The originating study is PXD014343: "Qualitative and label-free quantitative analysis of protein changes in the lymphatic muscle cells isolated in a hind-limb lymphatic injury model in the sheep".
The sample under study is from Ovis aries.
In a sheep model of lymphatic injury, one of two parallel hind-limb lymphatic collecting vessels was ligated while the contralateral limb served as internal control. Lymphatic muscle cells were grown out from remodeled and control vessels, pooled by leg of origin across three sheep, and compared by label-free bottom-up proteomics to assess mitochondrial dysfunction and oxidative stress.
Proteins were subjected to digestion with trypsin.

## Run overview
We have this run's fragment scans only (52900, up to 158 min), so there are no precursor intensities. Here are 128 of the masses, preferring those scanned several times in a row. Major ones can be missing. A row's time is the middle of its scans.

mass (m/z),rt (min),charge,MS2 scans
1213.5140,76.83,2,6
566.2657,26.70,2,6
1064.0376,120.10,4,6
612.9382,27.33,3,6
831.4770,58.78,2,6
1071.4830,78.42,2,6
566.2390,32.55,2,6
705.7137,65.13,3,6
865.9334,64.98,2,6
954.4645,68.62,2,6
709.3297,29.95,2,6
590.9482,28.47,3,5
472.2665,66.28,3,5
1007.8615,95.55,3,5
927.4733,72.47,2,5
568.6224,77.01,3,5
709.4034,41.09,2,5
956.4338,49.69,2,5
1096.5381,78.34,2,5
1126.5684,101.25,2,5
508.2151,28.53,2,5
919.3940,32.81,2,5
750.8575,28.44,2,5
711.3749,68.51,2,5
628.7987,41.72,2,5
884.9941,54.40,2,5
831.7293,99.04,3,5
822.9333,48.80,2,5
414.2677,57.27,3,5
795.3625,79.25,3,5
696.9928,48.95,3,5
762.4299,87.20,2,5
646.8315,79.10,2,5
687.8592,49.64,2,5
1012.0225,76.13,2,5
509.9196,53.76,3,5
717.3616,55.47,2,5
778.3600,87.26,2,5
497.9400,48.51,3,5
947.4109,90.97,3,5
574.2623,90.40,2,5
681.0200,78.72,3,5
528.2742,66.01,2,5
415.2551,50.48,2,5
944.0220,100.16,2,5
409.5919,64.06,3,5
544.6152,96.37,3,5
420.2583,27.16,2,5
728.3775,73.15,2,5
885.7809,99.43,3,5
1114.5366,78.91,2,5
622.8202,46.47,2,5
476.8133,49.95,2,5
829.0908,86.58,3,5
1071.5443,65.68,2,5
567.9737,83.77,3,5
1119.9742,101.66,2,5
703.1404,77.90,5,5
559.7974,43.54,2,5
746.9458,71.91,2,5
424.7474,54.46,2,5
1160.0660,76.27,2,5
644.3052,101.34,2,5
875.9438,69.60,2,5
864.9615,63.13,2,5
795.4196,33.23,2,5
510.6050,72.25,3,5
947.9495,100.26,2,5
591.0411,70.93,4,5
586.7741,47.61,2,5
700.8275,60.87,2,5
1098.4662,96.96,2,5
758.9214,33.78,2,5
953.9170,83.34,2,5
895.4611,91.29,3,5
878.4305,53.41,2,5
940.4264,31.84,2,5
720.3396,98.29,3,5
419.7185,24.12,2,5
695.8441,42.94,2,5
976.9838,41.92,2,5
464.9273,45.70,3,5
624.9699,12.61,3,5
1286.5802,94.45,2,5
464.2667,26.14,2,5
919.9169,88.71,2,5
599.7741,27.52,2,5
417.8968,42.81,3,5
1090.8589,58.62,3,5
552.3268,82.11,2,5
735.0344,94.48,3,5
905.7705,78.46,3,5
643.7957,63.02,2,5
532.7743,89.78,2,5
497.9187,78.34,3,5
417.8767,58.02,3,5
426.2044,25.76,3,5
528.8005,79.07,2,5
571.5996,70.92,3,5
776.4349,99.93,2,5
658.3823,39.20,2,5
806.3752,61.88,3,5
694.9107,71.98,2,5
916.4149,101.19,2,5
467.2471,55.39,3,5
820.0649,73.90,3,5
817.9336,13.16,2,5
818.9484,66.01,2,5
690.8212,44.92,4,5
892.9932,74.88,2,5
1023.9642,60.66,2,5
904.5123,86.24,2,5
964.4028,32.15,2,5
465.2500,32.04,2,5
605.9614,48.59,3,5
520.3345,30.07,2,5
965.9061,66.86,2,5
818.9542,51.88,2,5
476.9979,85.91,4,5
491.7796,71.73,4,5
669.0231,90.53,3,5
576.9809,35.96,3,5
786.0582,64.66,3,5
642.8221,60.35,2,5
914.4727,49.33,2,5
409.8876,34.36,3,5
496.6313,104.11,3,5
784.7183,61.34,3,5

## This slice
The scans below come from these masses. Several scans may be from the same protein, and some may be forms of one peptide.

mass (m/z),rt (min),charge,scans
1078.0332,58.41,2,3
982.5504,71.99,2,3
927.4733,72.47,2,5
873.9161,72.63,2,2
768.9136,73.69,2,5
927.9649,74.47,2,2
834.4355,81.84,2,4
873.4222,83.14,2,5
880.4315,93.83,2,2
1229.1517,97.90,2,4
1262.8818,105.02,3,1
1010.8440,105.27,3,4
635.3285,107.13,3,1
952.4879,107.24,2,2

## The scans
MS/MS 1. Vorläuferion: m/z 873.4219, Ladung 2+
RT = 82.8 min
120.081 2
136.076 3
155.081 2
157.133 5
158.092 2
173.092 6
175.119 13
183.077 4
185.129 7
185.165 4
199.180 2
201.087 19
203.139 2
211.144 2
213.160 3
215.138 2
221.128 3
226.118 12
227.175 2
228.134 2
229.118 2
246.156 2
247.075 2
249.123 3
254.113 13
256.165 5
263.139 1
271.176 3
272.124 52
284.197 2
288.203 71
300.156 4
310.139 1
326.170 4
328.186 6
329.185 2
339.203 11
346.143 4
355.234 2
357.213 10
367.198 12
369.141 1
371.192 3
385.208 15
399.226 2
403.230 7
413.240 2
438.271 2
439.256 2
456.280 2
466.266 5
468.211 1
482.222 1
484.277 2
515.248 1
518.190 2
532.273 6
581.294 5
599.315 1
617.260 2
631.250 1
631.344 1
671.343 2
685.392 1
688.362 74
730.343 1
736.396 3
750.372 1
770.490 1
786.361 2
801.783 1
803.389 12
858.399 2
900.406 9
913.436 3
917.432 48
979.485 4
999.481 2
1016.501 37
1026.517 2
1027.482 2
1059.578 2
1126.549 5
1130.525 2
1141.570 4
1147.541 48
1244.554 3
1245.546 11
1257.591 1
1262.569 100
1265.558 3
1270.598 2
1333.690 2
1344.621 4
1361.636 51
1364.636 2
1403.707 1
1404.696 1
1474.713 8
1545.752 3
Call: EAALVDMVNDGVEDLR
ID confidence: 0.99
Labelled peaks: 157.133 AL-CO internal, 158.092 y1-NH3, 173.092 a2, 175.119 y1, 183.077 b2-H2O, 185.129 AL internal, 185.165 LV-CO internal, 201.087 b2, 213.160 LV internal, 229.118 VE internal, 247.075 DM internal, 254.113 b3-H2O, 256.165 AAL internal, 271.176 y2-NH3, 272.124 b3, 284.197 ALV internal, 288.203 y2, 328.186 LVD internal, 346.143 VDM internal, 355.234 AALV internal, 357.213 a4, 367.198 b4-H2O, 385.208 b4, 399.226 ALVD internal, 403.230 y3, 456.280 a5, 466.266 b5-H2O, 484.277 b5, 515.248 y4-NH3, 532.273 y4, 581.294 b6-H2O, 631.344 y5, 671.343 y6-NH3, 688.362 y6, 730.343 b7, 786.361 y7-NH3, 803.389 y7, 900.406 y8-NH3, 917.432 y8, 999.481 y9-NH3, 1016.501 y9, 1130.525 y10-NH3, 1147.541 y10, 1244.554 y11-H2O, 1245.546 y11-NH3, 1262.569 y11, 1344.621 y12-NH3, 1361.636 y12, 1474.713 y13, 1545.752 y14

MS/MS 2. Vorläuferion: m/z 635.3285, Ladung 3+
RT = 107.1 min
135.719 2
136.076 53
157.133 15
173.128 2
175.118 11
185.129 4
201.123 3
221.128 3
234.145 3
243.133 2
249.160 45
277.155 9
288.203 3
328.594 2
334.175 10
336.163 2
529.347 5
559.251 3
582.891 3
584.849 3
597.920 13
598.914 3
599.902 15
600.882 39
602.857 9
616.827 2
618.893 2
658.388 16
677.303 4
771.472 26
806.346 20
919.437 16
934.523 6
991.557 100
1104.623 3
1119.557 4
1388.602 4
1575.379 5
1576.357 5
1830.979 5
Call: AIVDC[Carbamidomethyl]IISIIEENAESK
ID confidence: 0.90
Labelled peaks: 157.133 a2, 185.129 b2, 234.145 y2, 559.251 b5, 616.827 y11++, 677.303 y6, 806.346 y7, 919.437 y8, 1119.557 y10
Further peaks fit a co-eluting peptide: YLGYLEQLLR [z=2] - 175.118 y1, 277.155 b2, 288.203 y2, 334.175 b3, 529.347 y4, 658.388 y5, 771.472 y6, 991.557 y8

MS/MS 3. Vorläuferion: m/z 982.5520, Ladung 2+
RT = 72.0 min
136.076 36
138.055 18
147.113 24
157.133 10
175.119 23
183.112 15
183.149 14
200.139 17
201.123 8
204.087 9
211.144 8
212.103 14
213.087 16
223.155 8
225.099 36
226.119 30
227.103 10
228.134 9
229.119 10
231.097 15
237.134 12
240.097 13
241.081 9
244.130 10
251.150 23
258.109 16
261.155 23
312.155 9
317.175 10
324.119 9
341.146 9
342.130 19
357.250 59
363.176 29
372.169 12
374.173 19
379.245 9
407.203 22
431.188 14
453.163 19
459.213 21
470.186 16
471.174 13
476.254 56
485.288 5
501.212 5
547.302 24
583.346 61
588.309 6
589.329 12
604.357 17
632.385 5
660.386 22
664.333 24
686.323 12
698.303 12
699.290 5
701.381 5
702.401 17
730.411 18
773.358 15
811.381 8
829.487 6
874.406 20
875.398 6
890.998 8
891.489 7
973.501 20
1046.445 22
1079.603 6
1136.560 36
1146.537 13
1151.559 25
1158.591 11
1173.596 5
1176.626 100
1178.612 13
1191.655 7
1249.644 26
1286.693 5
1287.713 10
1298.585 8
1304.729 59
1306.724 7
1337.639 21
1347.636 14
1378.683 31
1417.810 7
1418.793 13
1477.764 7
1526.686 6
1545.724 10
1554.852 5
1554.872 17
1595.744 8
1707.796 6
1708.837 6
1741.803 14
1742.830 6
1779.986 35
Call: ALPQHLKPFETLLSQNK
ID confidence: 0.99
Labelled peaks: 147.113 y1, 157.133 a2, 244.130 y2-NH3, 261.155 y2, 363.176 PQH internal, 374.173 PFE internal, 379.245 HLK internal, 459.213 y4-NH3, 476.254 y4, 547.302 b5, 588.309 PFETL internal, 589.329 y5, 604.357 PQHLK internal, 660.386 b6, 1176.626 y10, 1286.693 y11-H2O, 1287.713 y11-NH3, 1304.729 y11, 1417.810 y12, 1554.872 y13, 1779.986 y15
Further peaks fit a co-eluting peptide: QETEVELYNEFPEPIK [z=2] - 258.109 b2, 357.250 y3, 583.346 y5, 973.501 y8, 1136.560 y9, 1249.644 y10, 1477.764 y12

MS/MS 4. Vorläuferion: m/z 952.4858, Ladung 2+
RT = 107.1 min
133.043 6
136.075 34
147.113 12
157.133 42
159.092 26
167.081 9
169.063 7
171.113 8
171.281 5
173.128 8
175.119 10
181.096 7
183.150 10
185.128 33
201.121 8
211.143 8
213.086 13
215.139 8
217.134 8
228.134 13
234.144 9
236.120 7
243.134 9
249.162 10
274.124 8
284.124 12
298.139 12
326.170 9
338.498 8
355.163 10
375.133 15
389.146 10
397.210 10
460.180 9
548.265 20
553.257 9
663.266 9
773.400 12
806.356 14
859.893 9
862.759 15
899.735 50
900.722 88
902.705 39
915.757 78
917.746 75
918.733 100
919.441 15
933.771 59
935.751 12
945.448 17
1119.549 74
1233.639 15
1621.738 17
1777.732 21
Same neutral mass as scan 2, at another charge and at about the same time. The peaks in common include scan 2's b2, y2, y7, y8 and y10.
Call: AIVDC[Carbamidomethyl]IISIIEENAESK
ID confidence: 0.90
Labelled peaks: 133.043 immonium C(cam), 147.113 y1, 157.133 a2, 185.128 b2, 234.144 y2, 548.265 y5, 806.356 y7, 919.441 y8, 1119.549 y10

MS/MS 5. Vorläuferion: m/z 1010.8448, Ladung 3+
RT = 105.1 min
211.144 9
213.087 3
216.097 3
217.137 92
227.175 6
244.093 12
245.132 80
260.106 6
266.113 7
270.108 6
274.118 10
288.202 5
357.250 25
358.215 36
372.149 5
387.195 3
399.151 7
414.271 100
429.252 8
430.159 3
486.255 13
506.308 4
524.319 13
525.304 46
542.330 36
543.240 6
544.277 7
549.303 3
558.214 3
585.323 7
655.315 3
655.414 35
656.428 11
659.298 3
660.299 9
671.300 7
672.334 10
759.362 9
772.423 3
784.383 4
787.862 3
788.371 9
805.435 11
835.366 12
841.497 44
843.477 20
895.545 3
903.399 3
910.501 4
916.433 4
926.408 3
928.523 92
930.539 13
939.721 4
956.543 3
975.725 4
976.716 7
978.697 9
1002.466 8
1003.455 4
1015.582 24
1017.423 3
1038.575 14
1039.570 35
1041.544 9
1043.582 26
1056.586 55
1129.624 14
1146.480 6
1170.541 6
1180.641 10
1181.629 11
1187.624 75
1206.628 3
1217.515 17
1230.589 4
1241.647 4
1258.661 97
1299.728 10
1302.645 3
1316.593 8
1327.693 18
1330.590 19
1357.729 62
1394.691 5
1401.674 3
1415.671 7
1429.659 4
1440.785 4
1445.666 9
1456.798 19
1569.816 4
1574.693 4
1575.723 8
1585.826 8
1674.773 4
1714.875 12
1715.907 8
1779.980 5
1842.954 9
Call: MLLADQDQSWKEEVVAMQSWLQGPLK
ID confidence: 0.99
Labelled peaks: 211.144 PL internal, 216.097 QS internal, 217.137 a2, 227.175 LL internal, 244.093 DQ internal, 245.132 b2, 260.106 MQ internal, 274.118 SW internal, 357.250 y3, 358.215 b3, 372.149 QDQ internal, 414.271 y4, 429.252 b4, 430.159 ADQD internal, 486.255 KEEV internal, 525.304 y5-NH3, 542.330 y5, 544.277 b5, 655.315 b6-NH3, 655.414 y6, 672.334 b6, 787.862 b13++, 841.497 y7, 928.523 y8, 1002.466 b9, 1038.575 y9-H2O, 1056.586 y9, 1187.624 y10, 1241.647 y11-NH3, 1258.661 y11, 1357.729 y12, 1445.666 b12, 1456.798 y13, 1585.826 y14, 1714.875 y15
Further peaks fit a co-eluting peptide: AFADAMEVIPSTLAENAGLNPISTVTELR [z=3] - 288.202 y2, 805.435 y7, 835.366 b8, 1015.582 y9, 1129.624 y10, 1299.728 y12

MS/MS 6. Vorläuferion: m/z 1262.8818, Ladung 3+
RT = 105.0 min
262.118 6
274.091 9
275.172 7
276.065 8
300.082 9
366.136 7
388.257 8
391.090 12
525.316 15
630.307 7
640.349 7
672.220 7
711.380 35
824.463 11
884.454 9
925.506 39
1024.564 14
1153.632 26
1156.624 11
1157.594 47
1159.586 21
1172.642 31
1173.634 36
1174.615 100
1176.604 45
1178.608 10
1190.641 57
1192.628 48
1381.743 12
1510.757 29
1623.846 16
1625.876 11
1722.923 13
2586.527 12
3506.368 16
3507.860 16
Call: DC[Carbamidomethyl]DPTTGEADDEGYEDEYVLEDLEVTIADHIQK at M+2
ID confidence: 0.90
Labelled peaks: 275.172 y2, 276.065 b2, 388.257 y3, 391.090 b3, 525.316 y4, 640.349 y5, 672.220 b6-H2O, 711.380 y6, 824.463 y7, 925.506 y8, 1024.564 y9, 1153.632 y10, 1381.743 y12, 1510.757 y13, 1623.846 y14, 1722.923 y15

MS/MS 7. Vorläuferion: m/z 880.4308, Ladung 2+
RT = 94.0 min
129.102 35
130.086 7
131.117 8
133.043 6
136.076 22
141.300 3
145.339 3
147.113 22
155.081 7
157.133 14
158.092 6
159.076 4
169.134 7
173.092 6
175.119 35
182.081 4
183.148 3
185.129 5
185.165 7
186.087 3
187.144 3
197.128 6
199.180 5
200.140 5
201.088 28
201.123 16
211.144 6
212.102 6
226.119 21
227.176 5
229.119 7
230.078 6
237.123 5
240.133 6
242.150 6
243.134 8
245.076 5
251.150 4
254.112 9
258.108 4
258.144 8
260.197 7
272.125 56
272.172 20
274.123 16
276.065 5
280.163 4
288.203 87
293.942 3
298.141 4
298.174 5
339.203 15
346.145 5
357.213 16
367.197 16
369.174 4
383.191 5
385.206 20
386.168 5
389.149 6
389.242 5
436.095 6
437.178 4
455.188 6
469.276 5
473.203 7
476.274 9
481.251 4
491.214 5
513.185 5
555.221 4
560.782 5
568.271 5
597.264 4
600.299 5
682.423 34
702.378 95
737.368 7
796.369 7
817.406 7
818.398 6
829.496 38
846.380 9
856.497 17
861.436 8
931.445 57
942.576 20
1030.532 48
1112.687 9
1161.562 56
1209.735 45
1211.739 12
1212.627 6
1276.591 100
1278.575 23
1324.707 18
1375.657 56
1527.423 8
Call: EAALVDMVNDGLEDLR
ID confidence: 0.99
Labelled peaks: 157.133 AL-CO internal, 158.092 y1-NH3, 173.092 a2, 175.119 y1, 185.129 AL internal, 201.088 b2, 201.123 DL-CO internal, 229.119 DL internal, 230.078 ND internal, 243.134 LE internal, 245.076 ED internal, 254.112 b3-H2O, 272.125 b3, 288.203 y2, 346.145 VDM internal, 357.213 a4, 367.197 b4-H2O, 385.206 b4, 386.168 VNDG internal, 702.378 y6, 817.406 y7, 931.445 y8, 1030.532 y9, 1161.562 y10, 1276.591 y11, 1375.657 y12

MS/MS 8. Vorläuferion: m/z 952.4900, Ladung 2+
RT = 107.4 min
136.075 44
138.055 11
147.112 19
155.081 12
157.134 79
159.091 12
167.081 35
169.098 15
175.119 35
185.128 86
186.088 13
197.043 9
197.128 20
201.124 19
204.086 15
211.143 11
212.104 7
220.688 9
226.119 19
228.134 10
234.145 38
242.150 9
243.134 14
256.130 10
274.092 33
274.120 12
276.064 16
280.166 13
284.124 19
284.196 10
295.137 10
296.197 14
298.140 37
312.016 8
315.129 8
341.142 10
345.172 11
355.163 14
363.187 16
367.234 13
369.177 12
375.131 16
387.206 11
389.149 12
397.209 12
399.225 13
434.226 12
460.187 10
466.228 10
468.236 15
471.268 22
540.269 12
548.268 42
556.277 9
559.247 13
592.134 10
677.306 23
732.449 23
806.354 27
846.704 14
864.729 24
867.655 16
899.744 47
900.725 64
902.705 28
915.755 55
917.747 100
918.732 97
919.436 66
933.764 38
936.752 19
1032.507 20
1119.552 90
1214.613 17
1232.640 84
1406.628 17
Same neutral mass as scan 2, at another charge and at about the same time. Recurring here: scan 2's b2, b5, y2, y6, y7, y8 and y10.
Call: AIVDC[Carbamidomethyl]IISIIEENAESK
ID confidence: 0.99
Labelled peaks: 147.112 y1, 157.134 a2, 185.128 b2, 234.145 y2, 284.196 b3, 315.129 ENA internal, 345.172 y3-H2O, 363.187 y3, 375.131 VDC[Carbamidomethyl] internal, 387.206 C[Carbamidomethyl]II internal, 389.149 DC[Carbamidomethyl]I internal, 399.225 b4, 434.226 y4, 548.268 y5, 559.247 b5, 677.306 y6, 806.354 y7, 919.436 y8, 1032.507 y9, 1119.552 y10, 1214.613 y11-H2O, 1232.640 y11

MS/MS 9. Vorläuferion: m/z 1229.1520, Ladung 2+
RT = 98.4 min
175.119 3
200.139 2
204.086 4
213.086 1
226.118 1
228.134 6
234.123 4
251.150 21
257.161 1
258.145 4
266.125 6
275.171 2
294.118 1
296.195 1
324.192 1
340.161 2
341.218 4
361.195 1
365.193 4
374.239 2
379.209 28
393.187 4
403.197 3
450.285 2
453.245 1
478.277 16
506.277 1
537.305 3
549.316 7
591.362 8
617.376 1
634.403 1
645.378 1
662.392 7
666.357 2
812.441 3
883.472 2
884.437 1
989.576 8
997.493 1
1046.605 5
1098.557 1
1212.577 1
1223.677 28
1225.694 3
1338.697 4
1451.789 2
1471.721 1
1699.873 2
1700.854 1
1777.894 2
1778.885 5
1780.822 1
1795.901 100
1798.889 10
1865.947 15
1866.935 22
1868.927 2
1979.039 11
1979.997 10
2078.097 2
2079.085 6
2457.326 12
Call: IHQVLAPSC[Carbamidomethyl]LDSFPLLSAYVAR
ID confidence: 0.99
Labelled peaks: 175.119 y1, 200.139 QV-CO internal, 228.134 QV internal, 251.150 b2, 266.125 HQ internal, 341.218 QVL internal, 361.195 b3-H2O, 365.193 HQV internal, 379.209 b3, 450.285 a4, 478.277 b4, 591.362 b5, 634.403 a6, 645.378 b6-NH3, 662.392 b6, 666.357 y6, 989.576 y9, 1223.677 y11, 1338.697 y12, 1451.789 y13, 1777.894 y16-H2O, 1778.885 y16-NH3, 1795.901 y16, 1866.935 y17, 2079.085 y19

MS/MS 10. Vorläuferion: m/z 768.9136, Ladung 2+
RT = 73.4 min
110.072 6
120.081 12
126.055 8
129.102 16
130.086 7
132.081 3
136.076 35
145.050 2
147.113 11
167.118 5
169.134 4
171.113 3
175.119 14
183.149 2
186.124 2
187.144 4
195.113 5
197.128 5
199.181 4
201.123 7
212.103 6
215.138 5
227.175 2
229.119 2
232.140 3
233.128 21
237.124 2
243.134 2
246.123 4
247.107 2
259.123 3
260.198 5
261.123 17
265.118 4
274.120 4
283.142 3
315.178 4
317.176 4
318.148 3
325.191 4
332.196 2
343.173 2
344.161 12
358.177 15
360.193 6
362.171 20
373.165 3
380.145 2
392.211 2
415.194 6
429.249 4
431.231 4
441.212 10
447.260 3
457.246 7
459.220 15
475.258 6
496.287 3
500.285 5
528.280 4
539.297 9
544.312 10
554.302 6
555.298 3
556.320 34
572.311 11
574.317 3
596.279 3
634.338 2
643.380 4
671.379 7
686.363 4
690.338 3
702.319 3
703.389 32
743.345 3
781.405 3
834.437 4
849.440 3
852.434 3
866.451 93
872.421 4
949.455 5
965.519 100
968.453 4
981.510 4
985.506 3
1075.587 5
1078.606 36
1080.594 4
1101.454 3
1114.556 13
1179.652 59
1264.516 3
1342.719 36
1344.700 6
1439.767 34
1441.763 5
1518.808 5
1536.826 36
Call: PPYTIVYFPVQGR
ID confidence: 0.99
Labelled peaks: 120.081 immonium F, 136.076 immonium Y, 167.118 a2, 169.134 PV-CO internal, 175.119 y1, 187.144 TI-CO internal, 195.113 b2, 197.128 PV internal, 215.138 TI internal, 232.140 y2, 233.128 PY-CO internal, 237.124 YT-CO internal, 247.107 YT-H2O internal, 261.123 PY internal, 265.118 YT internal, 343.173 y3-NH3, 344.161 PYT-H2O internal, 358.177 b3, 362.171 PYT internal, 431.231 a4, 441.212 b4-H2O, 459.220 b4, 475.258 PYTI internal, 539.297 y5-NH3, 544.312 a5, 554.302 b5-H2O, 556.320 y5, 572.311 b5, 643.380 a6, 671.379 b6, 686.363 y6-NH3, 703.389 y6, 834.437 b7, 866.451 y7, 965.519 y8, 981.510 b8, 1078.606 y9, 1179.652 y10, 1342.719 y11, 1344.700 b12-H2O, 1439.767 y12, 1536.826 p

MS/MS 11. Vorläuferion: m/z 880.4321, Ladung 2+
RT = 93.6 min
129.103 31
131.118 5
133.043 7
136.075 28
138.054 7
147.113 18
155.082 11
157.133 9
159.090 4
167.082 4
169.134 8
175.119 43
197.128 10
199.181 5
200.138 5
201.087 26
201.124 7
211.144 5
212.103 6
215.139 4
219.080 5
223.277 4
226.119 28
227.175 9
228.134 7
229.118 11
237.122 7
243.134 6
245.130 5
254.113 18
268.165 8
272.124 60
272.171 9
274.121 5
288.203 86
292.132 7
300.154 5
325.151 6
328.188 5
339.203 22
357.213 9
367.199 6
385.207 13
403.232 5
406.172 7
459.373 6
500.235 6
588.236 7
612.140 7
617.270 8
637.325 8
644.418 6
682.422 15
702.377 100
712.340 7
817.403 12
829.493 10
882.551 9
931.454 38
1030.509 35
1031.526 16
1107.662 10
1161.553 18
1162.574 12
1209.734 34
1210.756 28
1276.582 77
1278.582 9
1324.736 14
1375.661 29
Same precursor as scan 7 and at about the same time. Shared peaks include scan 7's y2, y6, y7, y8, y9, y10, y11 and y12.
Call: EAALVDMVNDGLEDLR
ID confidence: 0.99
Labelled peaks: 175.119 y1, 201.087 b2, 201.124 DL-CO internal, 215.139 LE-CO internal, 229.118 DL internal, 243.134 LE internal, 254.113 b3-H2O, 272.124 b3, 288.203 y2, 300.154 GLE internal, 328.188 LVD internal, 357.213 a4, 367.199 b4-H2O, 385.207 b4, 403.232 y3, 702.377 y6, 712.340 b7-H2O, 817.403 y7, 931.454 y8, 1030.509 y9, 1161.553 y10, 1276.582 y11, 1375.661 y12

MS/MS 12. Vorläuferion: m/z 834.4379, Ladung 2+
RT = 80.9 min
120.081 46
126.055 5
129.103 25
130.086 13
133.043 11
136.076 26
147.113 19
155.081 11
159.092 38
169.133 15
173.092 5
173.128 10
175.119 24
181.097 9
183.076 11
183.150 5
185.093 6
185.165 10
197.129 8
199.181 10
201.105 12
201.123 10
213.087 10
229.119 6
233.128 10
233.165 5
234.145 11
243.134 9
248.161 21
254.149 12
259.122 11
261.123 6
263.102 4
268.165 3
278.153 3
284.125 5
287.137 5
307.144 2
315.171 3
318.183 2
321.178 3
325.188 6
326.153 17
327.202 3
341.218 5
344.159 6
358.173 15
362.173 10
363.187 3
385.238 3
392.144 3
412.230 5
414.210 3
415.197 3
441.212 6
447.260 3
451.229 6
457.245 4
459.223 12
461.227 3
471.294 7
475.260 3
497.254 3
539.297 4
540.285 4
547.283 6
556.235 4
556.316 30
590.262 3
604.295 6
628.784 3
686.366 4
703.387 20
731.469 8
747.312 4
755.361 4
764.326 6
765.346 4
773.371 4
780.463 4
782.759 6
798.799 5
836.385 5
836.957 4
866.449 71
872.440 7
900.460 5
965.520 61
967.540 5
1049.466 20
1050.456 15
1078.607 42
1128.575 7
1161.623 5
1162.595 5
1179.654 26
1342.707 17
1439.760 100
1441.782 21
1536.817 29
Against scan 10, this peptide measures about 131.05 Da heavier. The peaks in common include that scan's y5, y6, y7, y8, y9, y10, y11 and y12. Moved by the same mass: that scan's b2 to 326.153 (b3 here), b4 to 590.262 (b5 here).
Call: MPPYTIVYFPVQGR
ID confidence: 0.99
Labelled peaks: 120.081 immonium F, 136.076 immonium Y, 169.133 PV-CO internal, 175.119 y1, 197.129 PV internal, 201.105 a2, 233.128 PY-CO internal, 261.123 PY internal, 325.188 PVQ internal, 326.153 b3, 344.159 PYT-H2O internal, 358.173 PPY internal, 362.173 PYT internal, 459.223 PPYT internal, 539.297 y5-NH3, 556.316 y5, 590.262 b5, 686.366 y6-NH3, 703.387 y6, 866.449 y7, 965.520 y8, 1078.607 y9, 1161.623 y10-H2O, 1179.654 y10, 1342.707 y11, 1439.760 y12, 1536.817 y13

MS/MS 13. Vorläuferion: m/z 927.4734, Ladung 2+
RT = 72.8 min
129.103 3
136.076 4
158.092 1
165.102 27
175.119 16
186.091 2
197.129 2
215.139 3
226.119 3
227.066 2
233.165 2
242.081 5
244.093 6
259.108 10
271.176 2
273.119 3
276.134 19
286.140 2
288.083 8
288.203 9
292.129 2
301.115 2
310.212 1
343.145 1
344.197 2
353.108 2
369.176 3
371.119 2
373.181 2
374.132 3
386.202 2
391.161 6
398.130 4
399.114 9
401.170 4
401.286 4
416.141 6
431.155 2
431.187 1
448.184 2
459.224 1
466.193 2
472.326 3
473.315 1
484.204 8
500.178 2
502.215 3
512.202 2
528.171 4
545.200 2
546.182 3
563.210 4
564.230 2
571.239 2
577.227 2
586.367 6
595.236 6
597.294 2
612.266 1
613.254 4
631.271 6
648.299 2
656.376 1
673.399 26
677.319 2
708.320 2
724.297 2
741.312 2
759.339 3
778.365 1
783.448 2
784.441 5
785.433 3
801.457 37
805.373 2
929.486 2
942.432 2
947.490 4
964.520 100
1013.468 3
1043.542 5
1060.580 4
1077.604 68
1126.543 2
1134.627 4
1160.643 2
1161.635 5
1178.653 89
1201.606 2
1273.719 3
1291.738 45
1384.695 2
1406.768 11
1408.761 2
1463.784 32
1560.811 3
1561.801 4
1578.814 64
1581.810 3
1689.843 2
Call: FQDGDLTLYQSNAILR
ID confidence: 0.99
Labelled peaks: 136.076 immonium Y, 158.092 y1-NH3, 175.119 y1, 197.129 LT-H2O internal, 215.139 LT internal, 244.093 QD internal, 259.108 b2-NH3, 271.176 y2-NH3, 273.119 SNA internal, 276.134 b2, 286.140 GDL internal, 288.083 DGD internal, 288.203 y2, 292.129 YQ internal, 301.115 QDG internal, 374.132 b3-NH3, 386.202 SNAI internal, 391.161 b3, 401.170 DGDL internal, 401.286 y3, 416.141 QDGD internal, 431.155 b4-NH3, 448.184 b4, 472.326 y4, 545.200 b5-H2O, 546.182 b5-NH3, 563.210 b5, 586.367 y5, 656.376 y6-NH3, 673.399 y6, 783.448 y7-H2O, 801.457 y7, 947.490 y8-NH3, 964.520 y8, 1060.580 y9-NH3, 1077.604 y9, 1160.643 y10-H2O, 1161.635 y10-NH3, 1178.653 y10, 1273.719 y11-H2O, 1291.738 y11, 1406.768 y12, 1463.784 y13, 1560.811 y14-H2O, 1561.801 y14-H2O 13C, 1578.814 y14, 1689.843 y15-NH3

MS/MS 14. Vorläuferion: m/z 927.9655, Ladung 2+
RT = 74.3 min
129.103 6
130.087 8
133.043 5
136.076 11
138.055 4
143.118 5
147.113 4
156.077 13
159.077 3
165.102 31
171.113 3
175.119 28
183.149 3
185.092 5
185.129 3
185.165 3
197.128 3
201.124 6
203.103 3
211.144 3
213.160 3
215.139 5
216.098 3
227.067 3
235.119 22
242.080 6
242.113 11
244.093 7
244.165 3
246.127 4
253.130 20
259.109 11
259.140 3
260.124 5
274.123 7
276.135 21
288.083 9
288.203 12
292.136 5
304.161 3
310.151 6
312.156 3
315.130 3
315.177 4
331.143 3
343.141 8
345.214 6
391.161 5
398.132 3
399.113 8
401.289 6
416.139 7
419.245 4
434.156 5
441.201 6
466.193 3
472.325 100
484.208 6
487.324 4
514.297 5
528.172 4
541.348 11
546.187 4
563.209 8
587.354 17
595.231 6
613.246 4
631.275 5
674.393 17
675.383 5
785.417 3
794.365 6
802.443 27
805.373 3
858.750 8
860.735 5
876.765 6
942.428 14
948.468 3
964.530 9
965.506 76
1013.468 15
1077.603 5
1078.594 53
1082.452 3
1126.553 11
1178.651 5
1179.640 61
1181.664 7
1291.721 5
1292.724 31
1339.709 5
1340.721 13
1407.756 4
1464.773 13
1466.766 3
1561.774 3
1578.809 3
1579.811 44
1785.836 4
Against scan 13, the neutral mass is about 0.98 Da heavier. Recurring here: that scan's b2, b3, b5, y1, y2, y3 and y4. Moved by the same mass: that scan's y5 to 587.354, y7 to 802.443, y8 to 965.506, y9 to 1078.594, y10 to 1179.640.
Call: FQDGDLTLYQSN[Deamidated]AILR
ID confidence: 0.99
Labelled peaks: 136.076 immonium Y, 175.119 y1, 185.129 AI internal, 197.128 LT-H2O internal, 215.139 LT internal, 216.098 QS internal, 244.093 QD internal, 259.109 b2-NH3, 276.135 b2, 288.083 DGD internal, 288.203 y2, 391.161 b3, 401.289 y3, 416.139 QDGD internal, 472.325 y4, 546.187 b5-NH3, 563.209 b5, 587.354 y5, 785.417 y7-NH3, 802.443 y7, 965.506 y8, 1078.594 y9, 1179.640 y10, 1292.724 y11, 1407.756 y12, 1464.773 y13, 1561.774 y14-H2O, 1579.811 y14

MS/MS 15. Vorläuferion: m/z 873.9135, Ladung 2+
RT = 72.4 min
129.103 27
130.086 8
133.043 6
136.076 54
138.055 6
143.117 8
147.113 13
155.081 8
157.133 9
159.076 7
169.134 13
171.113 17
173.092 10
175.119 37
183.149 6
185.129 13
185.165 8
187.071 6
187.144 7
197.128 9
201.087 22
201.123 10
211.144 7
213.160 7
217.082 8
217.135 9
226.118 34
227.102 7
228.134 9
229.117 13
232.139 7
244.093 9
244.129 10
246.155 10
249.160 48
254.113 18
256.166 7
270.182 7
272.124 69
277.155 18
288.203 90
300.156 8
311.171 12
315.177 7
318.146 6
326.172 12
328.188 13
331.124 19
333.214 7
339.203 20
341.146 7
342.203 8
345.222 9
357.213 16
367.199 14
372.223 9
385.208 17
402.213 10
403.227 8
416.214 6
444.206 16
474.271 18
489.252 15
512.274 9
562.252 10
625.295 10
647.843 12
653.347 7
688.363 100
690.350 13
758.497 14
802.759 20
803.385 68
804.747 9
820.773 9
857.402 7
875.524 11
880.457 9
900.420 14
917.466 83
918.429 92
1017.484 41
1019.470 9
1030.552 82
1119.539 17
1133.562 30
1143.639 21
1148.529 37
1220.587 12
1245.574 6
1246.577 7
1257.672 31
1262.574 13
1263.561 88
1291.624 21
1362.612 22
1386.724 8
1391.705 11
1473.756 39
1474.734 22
Compared with scan 1, the neutral mass is about 0.98 Da heavier. Shared peaks include scan 1's b2, b3, b4, y1, y2, y3, y6 and y7. Moved by the same mass: that scan's y9 to 1017.484, y10 to 1148.529, y11 to 1263.561, y12 to 1362.612.
Call: EAALVDMVN[Deamidated]DGVEDLR
ID confidence: 0.99
Labelled peaks: 173.092 a2, 175.119 y1, 201.087 b2, 244.129 a3, 254.113 b3-H2O, 256.166 AAL internal, 272.124 b3, 288.203 y2, 328.188 LVD internal, 357.213 a4, 367.199 b4-H2O, 385.208 b4, 403.227 y3, 688.363 y6, 803.385 y7, 1017.484 y9, 1148.529 y10, 1263.561 y11, 1362.612 y12

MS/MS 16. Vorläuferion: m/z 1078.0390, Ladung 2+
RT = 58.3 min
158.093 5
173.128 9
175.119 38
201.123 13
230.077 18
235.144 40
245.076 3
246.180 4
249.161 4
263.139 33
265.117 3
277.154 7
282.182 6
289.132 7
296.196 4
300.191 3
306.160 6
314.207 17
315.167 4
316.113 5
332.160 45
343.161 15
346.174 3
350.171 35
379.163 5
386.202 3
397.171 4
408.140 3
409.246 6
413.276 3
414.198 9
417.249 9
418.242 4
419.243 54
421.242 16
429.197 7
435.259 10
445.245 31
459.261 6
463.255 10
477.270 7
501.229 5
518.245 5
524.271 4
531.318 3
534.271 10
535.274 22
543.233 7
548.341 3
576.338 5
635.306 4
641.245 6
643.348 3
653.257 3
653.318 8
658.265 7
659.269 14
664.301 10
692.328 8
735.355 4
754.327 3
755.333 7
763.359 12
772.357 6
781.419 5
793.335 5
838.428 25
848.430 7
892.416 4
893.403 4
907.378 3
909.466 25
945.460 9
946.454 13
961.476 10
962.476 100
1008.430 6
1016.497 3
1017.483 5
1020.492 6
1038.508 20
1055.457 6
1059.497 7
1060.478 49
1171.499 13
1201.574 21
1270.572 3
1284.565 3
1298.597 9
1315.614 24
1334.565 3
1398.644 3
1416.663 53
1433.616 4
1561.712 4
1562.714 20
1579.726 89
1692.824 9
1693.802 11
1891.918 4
Call: YVSLIYTNYEAGKEDYVK
ID confidence: 0.90
Labelled peaks: 173.128 SL-CO internal, 201.123 SL internal, 235.144 a2, 245.076 ED internal, 246.180 y2, 249.161 IY-CO internal, 263.139 b2, 265.117 YT internal, 277.154 IY internal, 282.182 VSL-H2O internal, 296.196 SLI-H2O internal, 300.191 VSL internal, 314.207 SLI internal, 315.167 GKE internal, 332.160 b3-H2O, 350.171 b3, 379.163 YTN internal, 386.202 EAGK internal, 408.140 EDY internal, 409.246 y3, 413.276 VSLI internal, 435.259 a4, 445.245 b4-H2O, 463.255 b4, 477.270 SLIY internal, 524.271 y4, 548.341 a5, 576.338 b5, 635.306 y5-H2O, 653.318 y5, 838.428 y7, 909.466 y8, 1020.492 y9-H2O, 1038.508 y9, 1201.574 y10, 1298.597 y11-NH3, 1315.614 y11, 1398.644 y12-H2O, 1416.663 y12, 1561.712 y13-H2O, 1562.714 y13-NH3, 1579.726 y13, 1692.824 y14

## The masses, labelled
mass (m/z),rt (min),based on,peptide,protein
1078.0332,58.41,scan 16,YVSLIYTNYEAGKEDYVK,Uncharacterized protein (A0AC11BTE0)
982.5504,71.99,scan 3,ALPQHLKPFETLLSQNK,Uncharacterized protein (A0AC11BTE0)
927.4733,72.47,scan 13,FQDGDLTLYQSNAILR,Uncharacterized protein (A0AC11BTE0)
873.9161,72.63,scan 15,EAALVDMVN[Deamidated]DGVEDLR,Uncharacterized protein (A0AC11BTE0)
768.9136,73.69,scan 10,PPYTIVYFPVQGR,Uncharacterized protein (A0AC11BTE0)
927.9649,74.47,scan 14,FQDGDLTLYQSN[Deamidated]AILR,Uncharacterized protein (A0AC11BTE0)
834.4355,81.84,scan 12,MPPYTIVYFPVQGR,Uncharacterized protein (A0AC11BTE0)
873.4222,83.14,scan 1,EAALVDMVNDGVEDLR,Uncharacterized protein (A0AC11BTE0)
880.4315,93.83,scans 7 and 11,EAALVDMVNDGLEDLR,a variant or close relative of Uncharacterized protein (A0AC11BTE0)
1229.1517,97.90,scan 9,IHQVLAPSC[Carbamidomethyl]LDSFPLLSAYVAR,Uncharacterized protein (A0AC11BTE0)
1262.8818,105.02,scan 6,DC[Carbamidomethyl]DPTTGEADDEGYEDEYVLEDLEVTIADHIQK at M+2,COPG1
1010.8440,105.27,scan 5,MLLADQDQSWKEEVVAMQSWLQGPLK,Uncharacterized protein (A0AC11BTE0)
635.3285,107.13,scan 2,AIVDC[Carbamidomethyl]IISIIEENAESK,COPG1
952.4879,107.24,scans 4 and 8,AIVDC[Carbamidomethyl]IISIIEENAESK,COPG1

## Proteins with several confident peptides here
- Scans 1, 3, 5, 7, 9, 10, 11, 12, 13, 14, 15 and 16: 9 peptides of Uncharacterized protein (LOC105607169, A0AC11BTE0) or of its close relatives.
- Scans 2, 4, 6 and 8: 2 peptides of COPI coat complex subunit gamma 1 (COPG1, A0AC11BX36). These scans cover residues 430-446 and 748-780 of its 888 residues.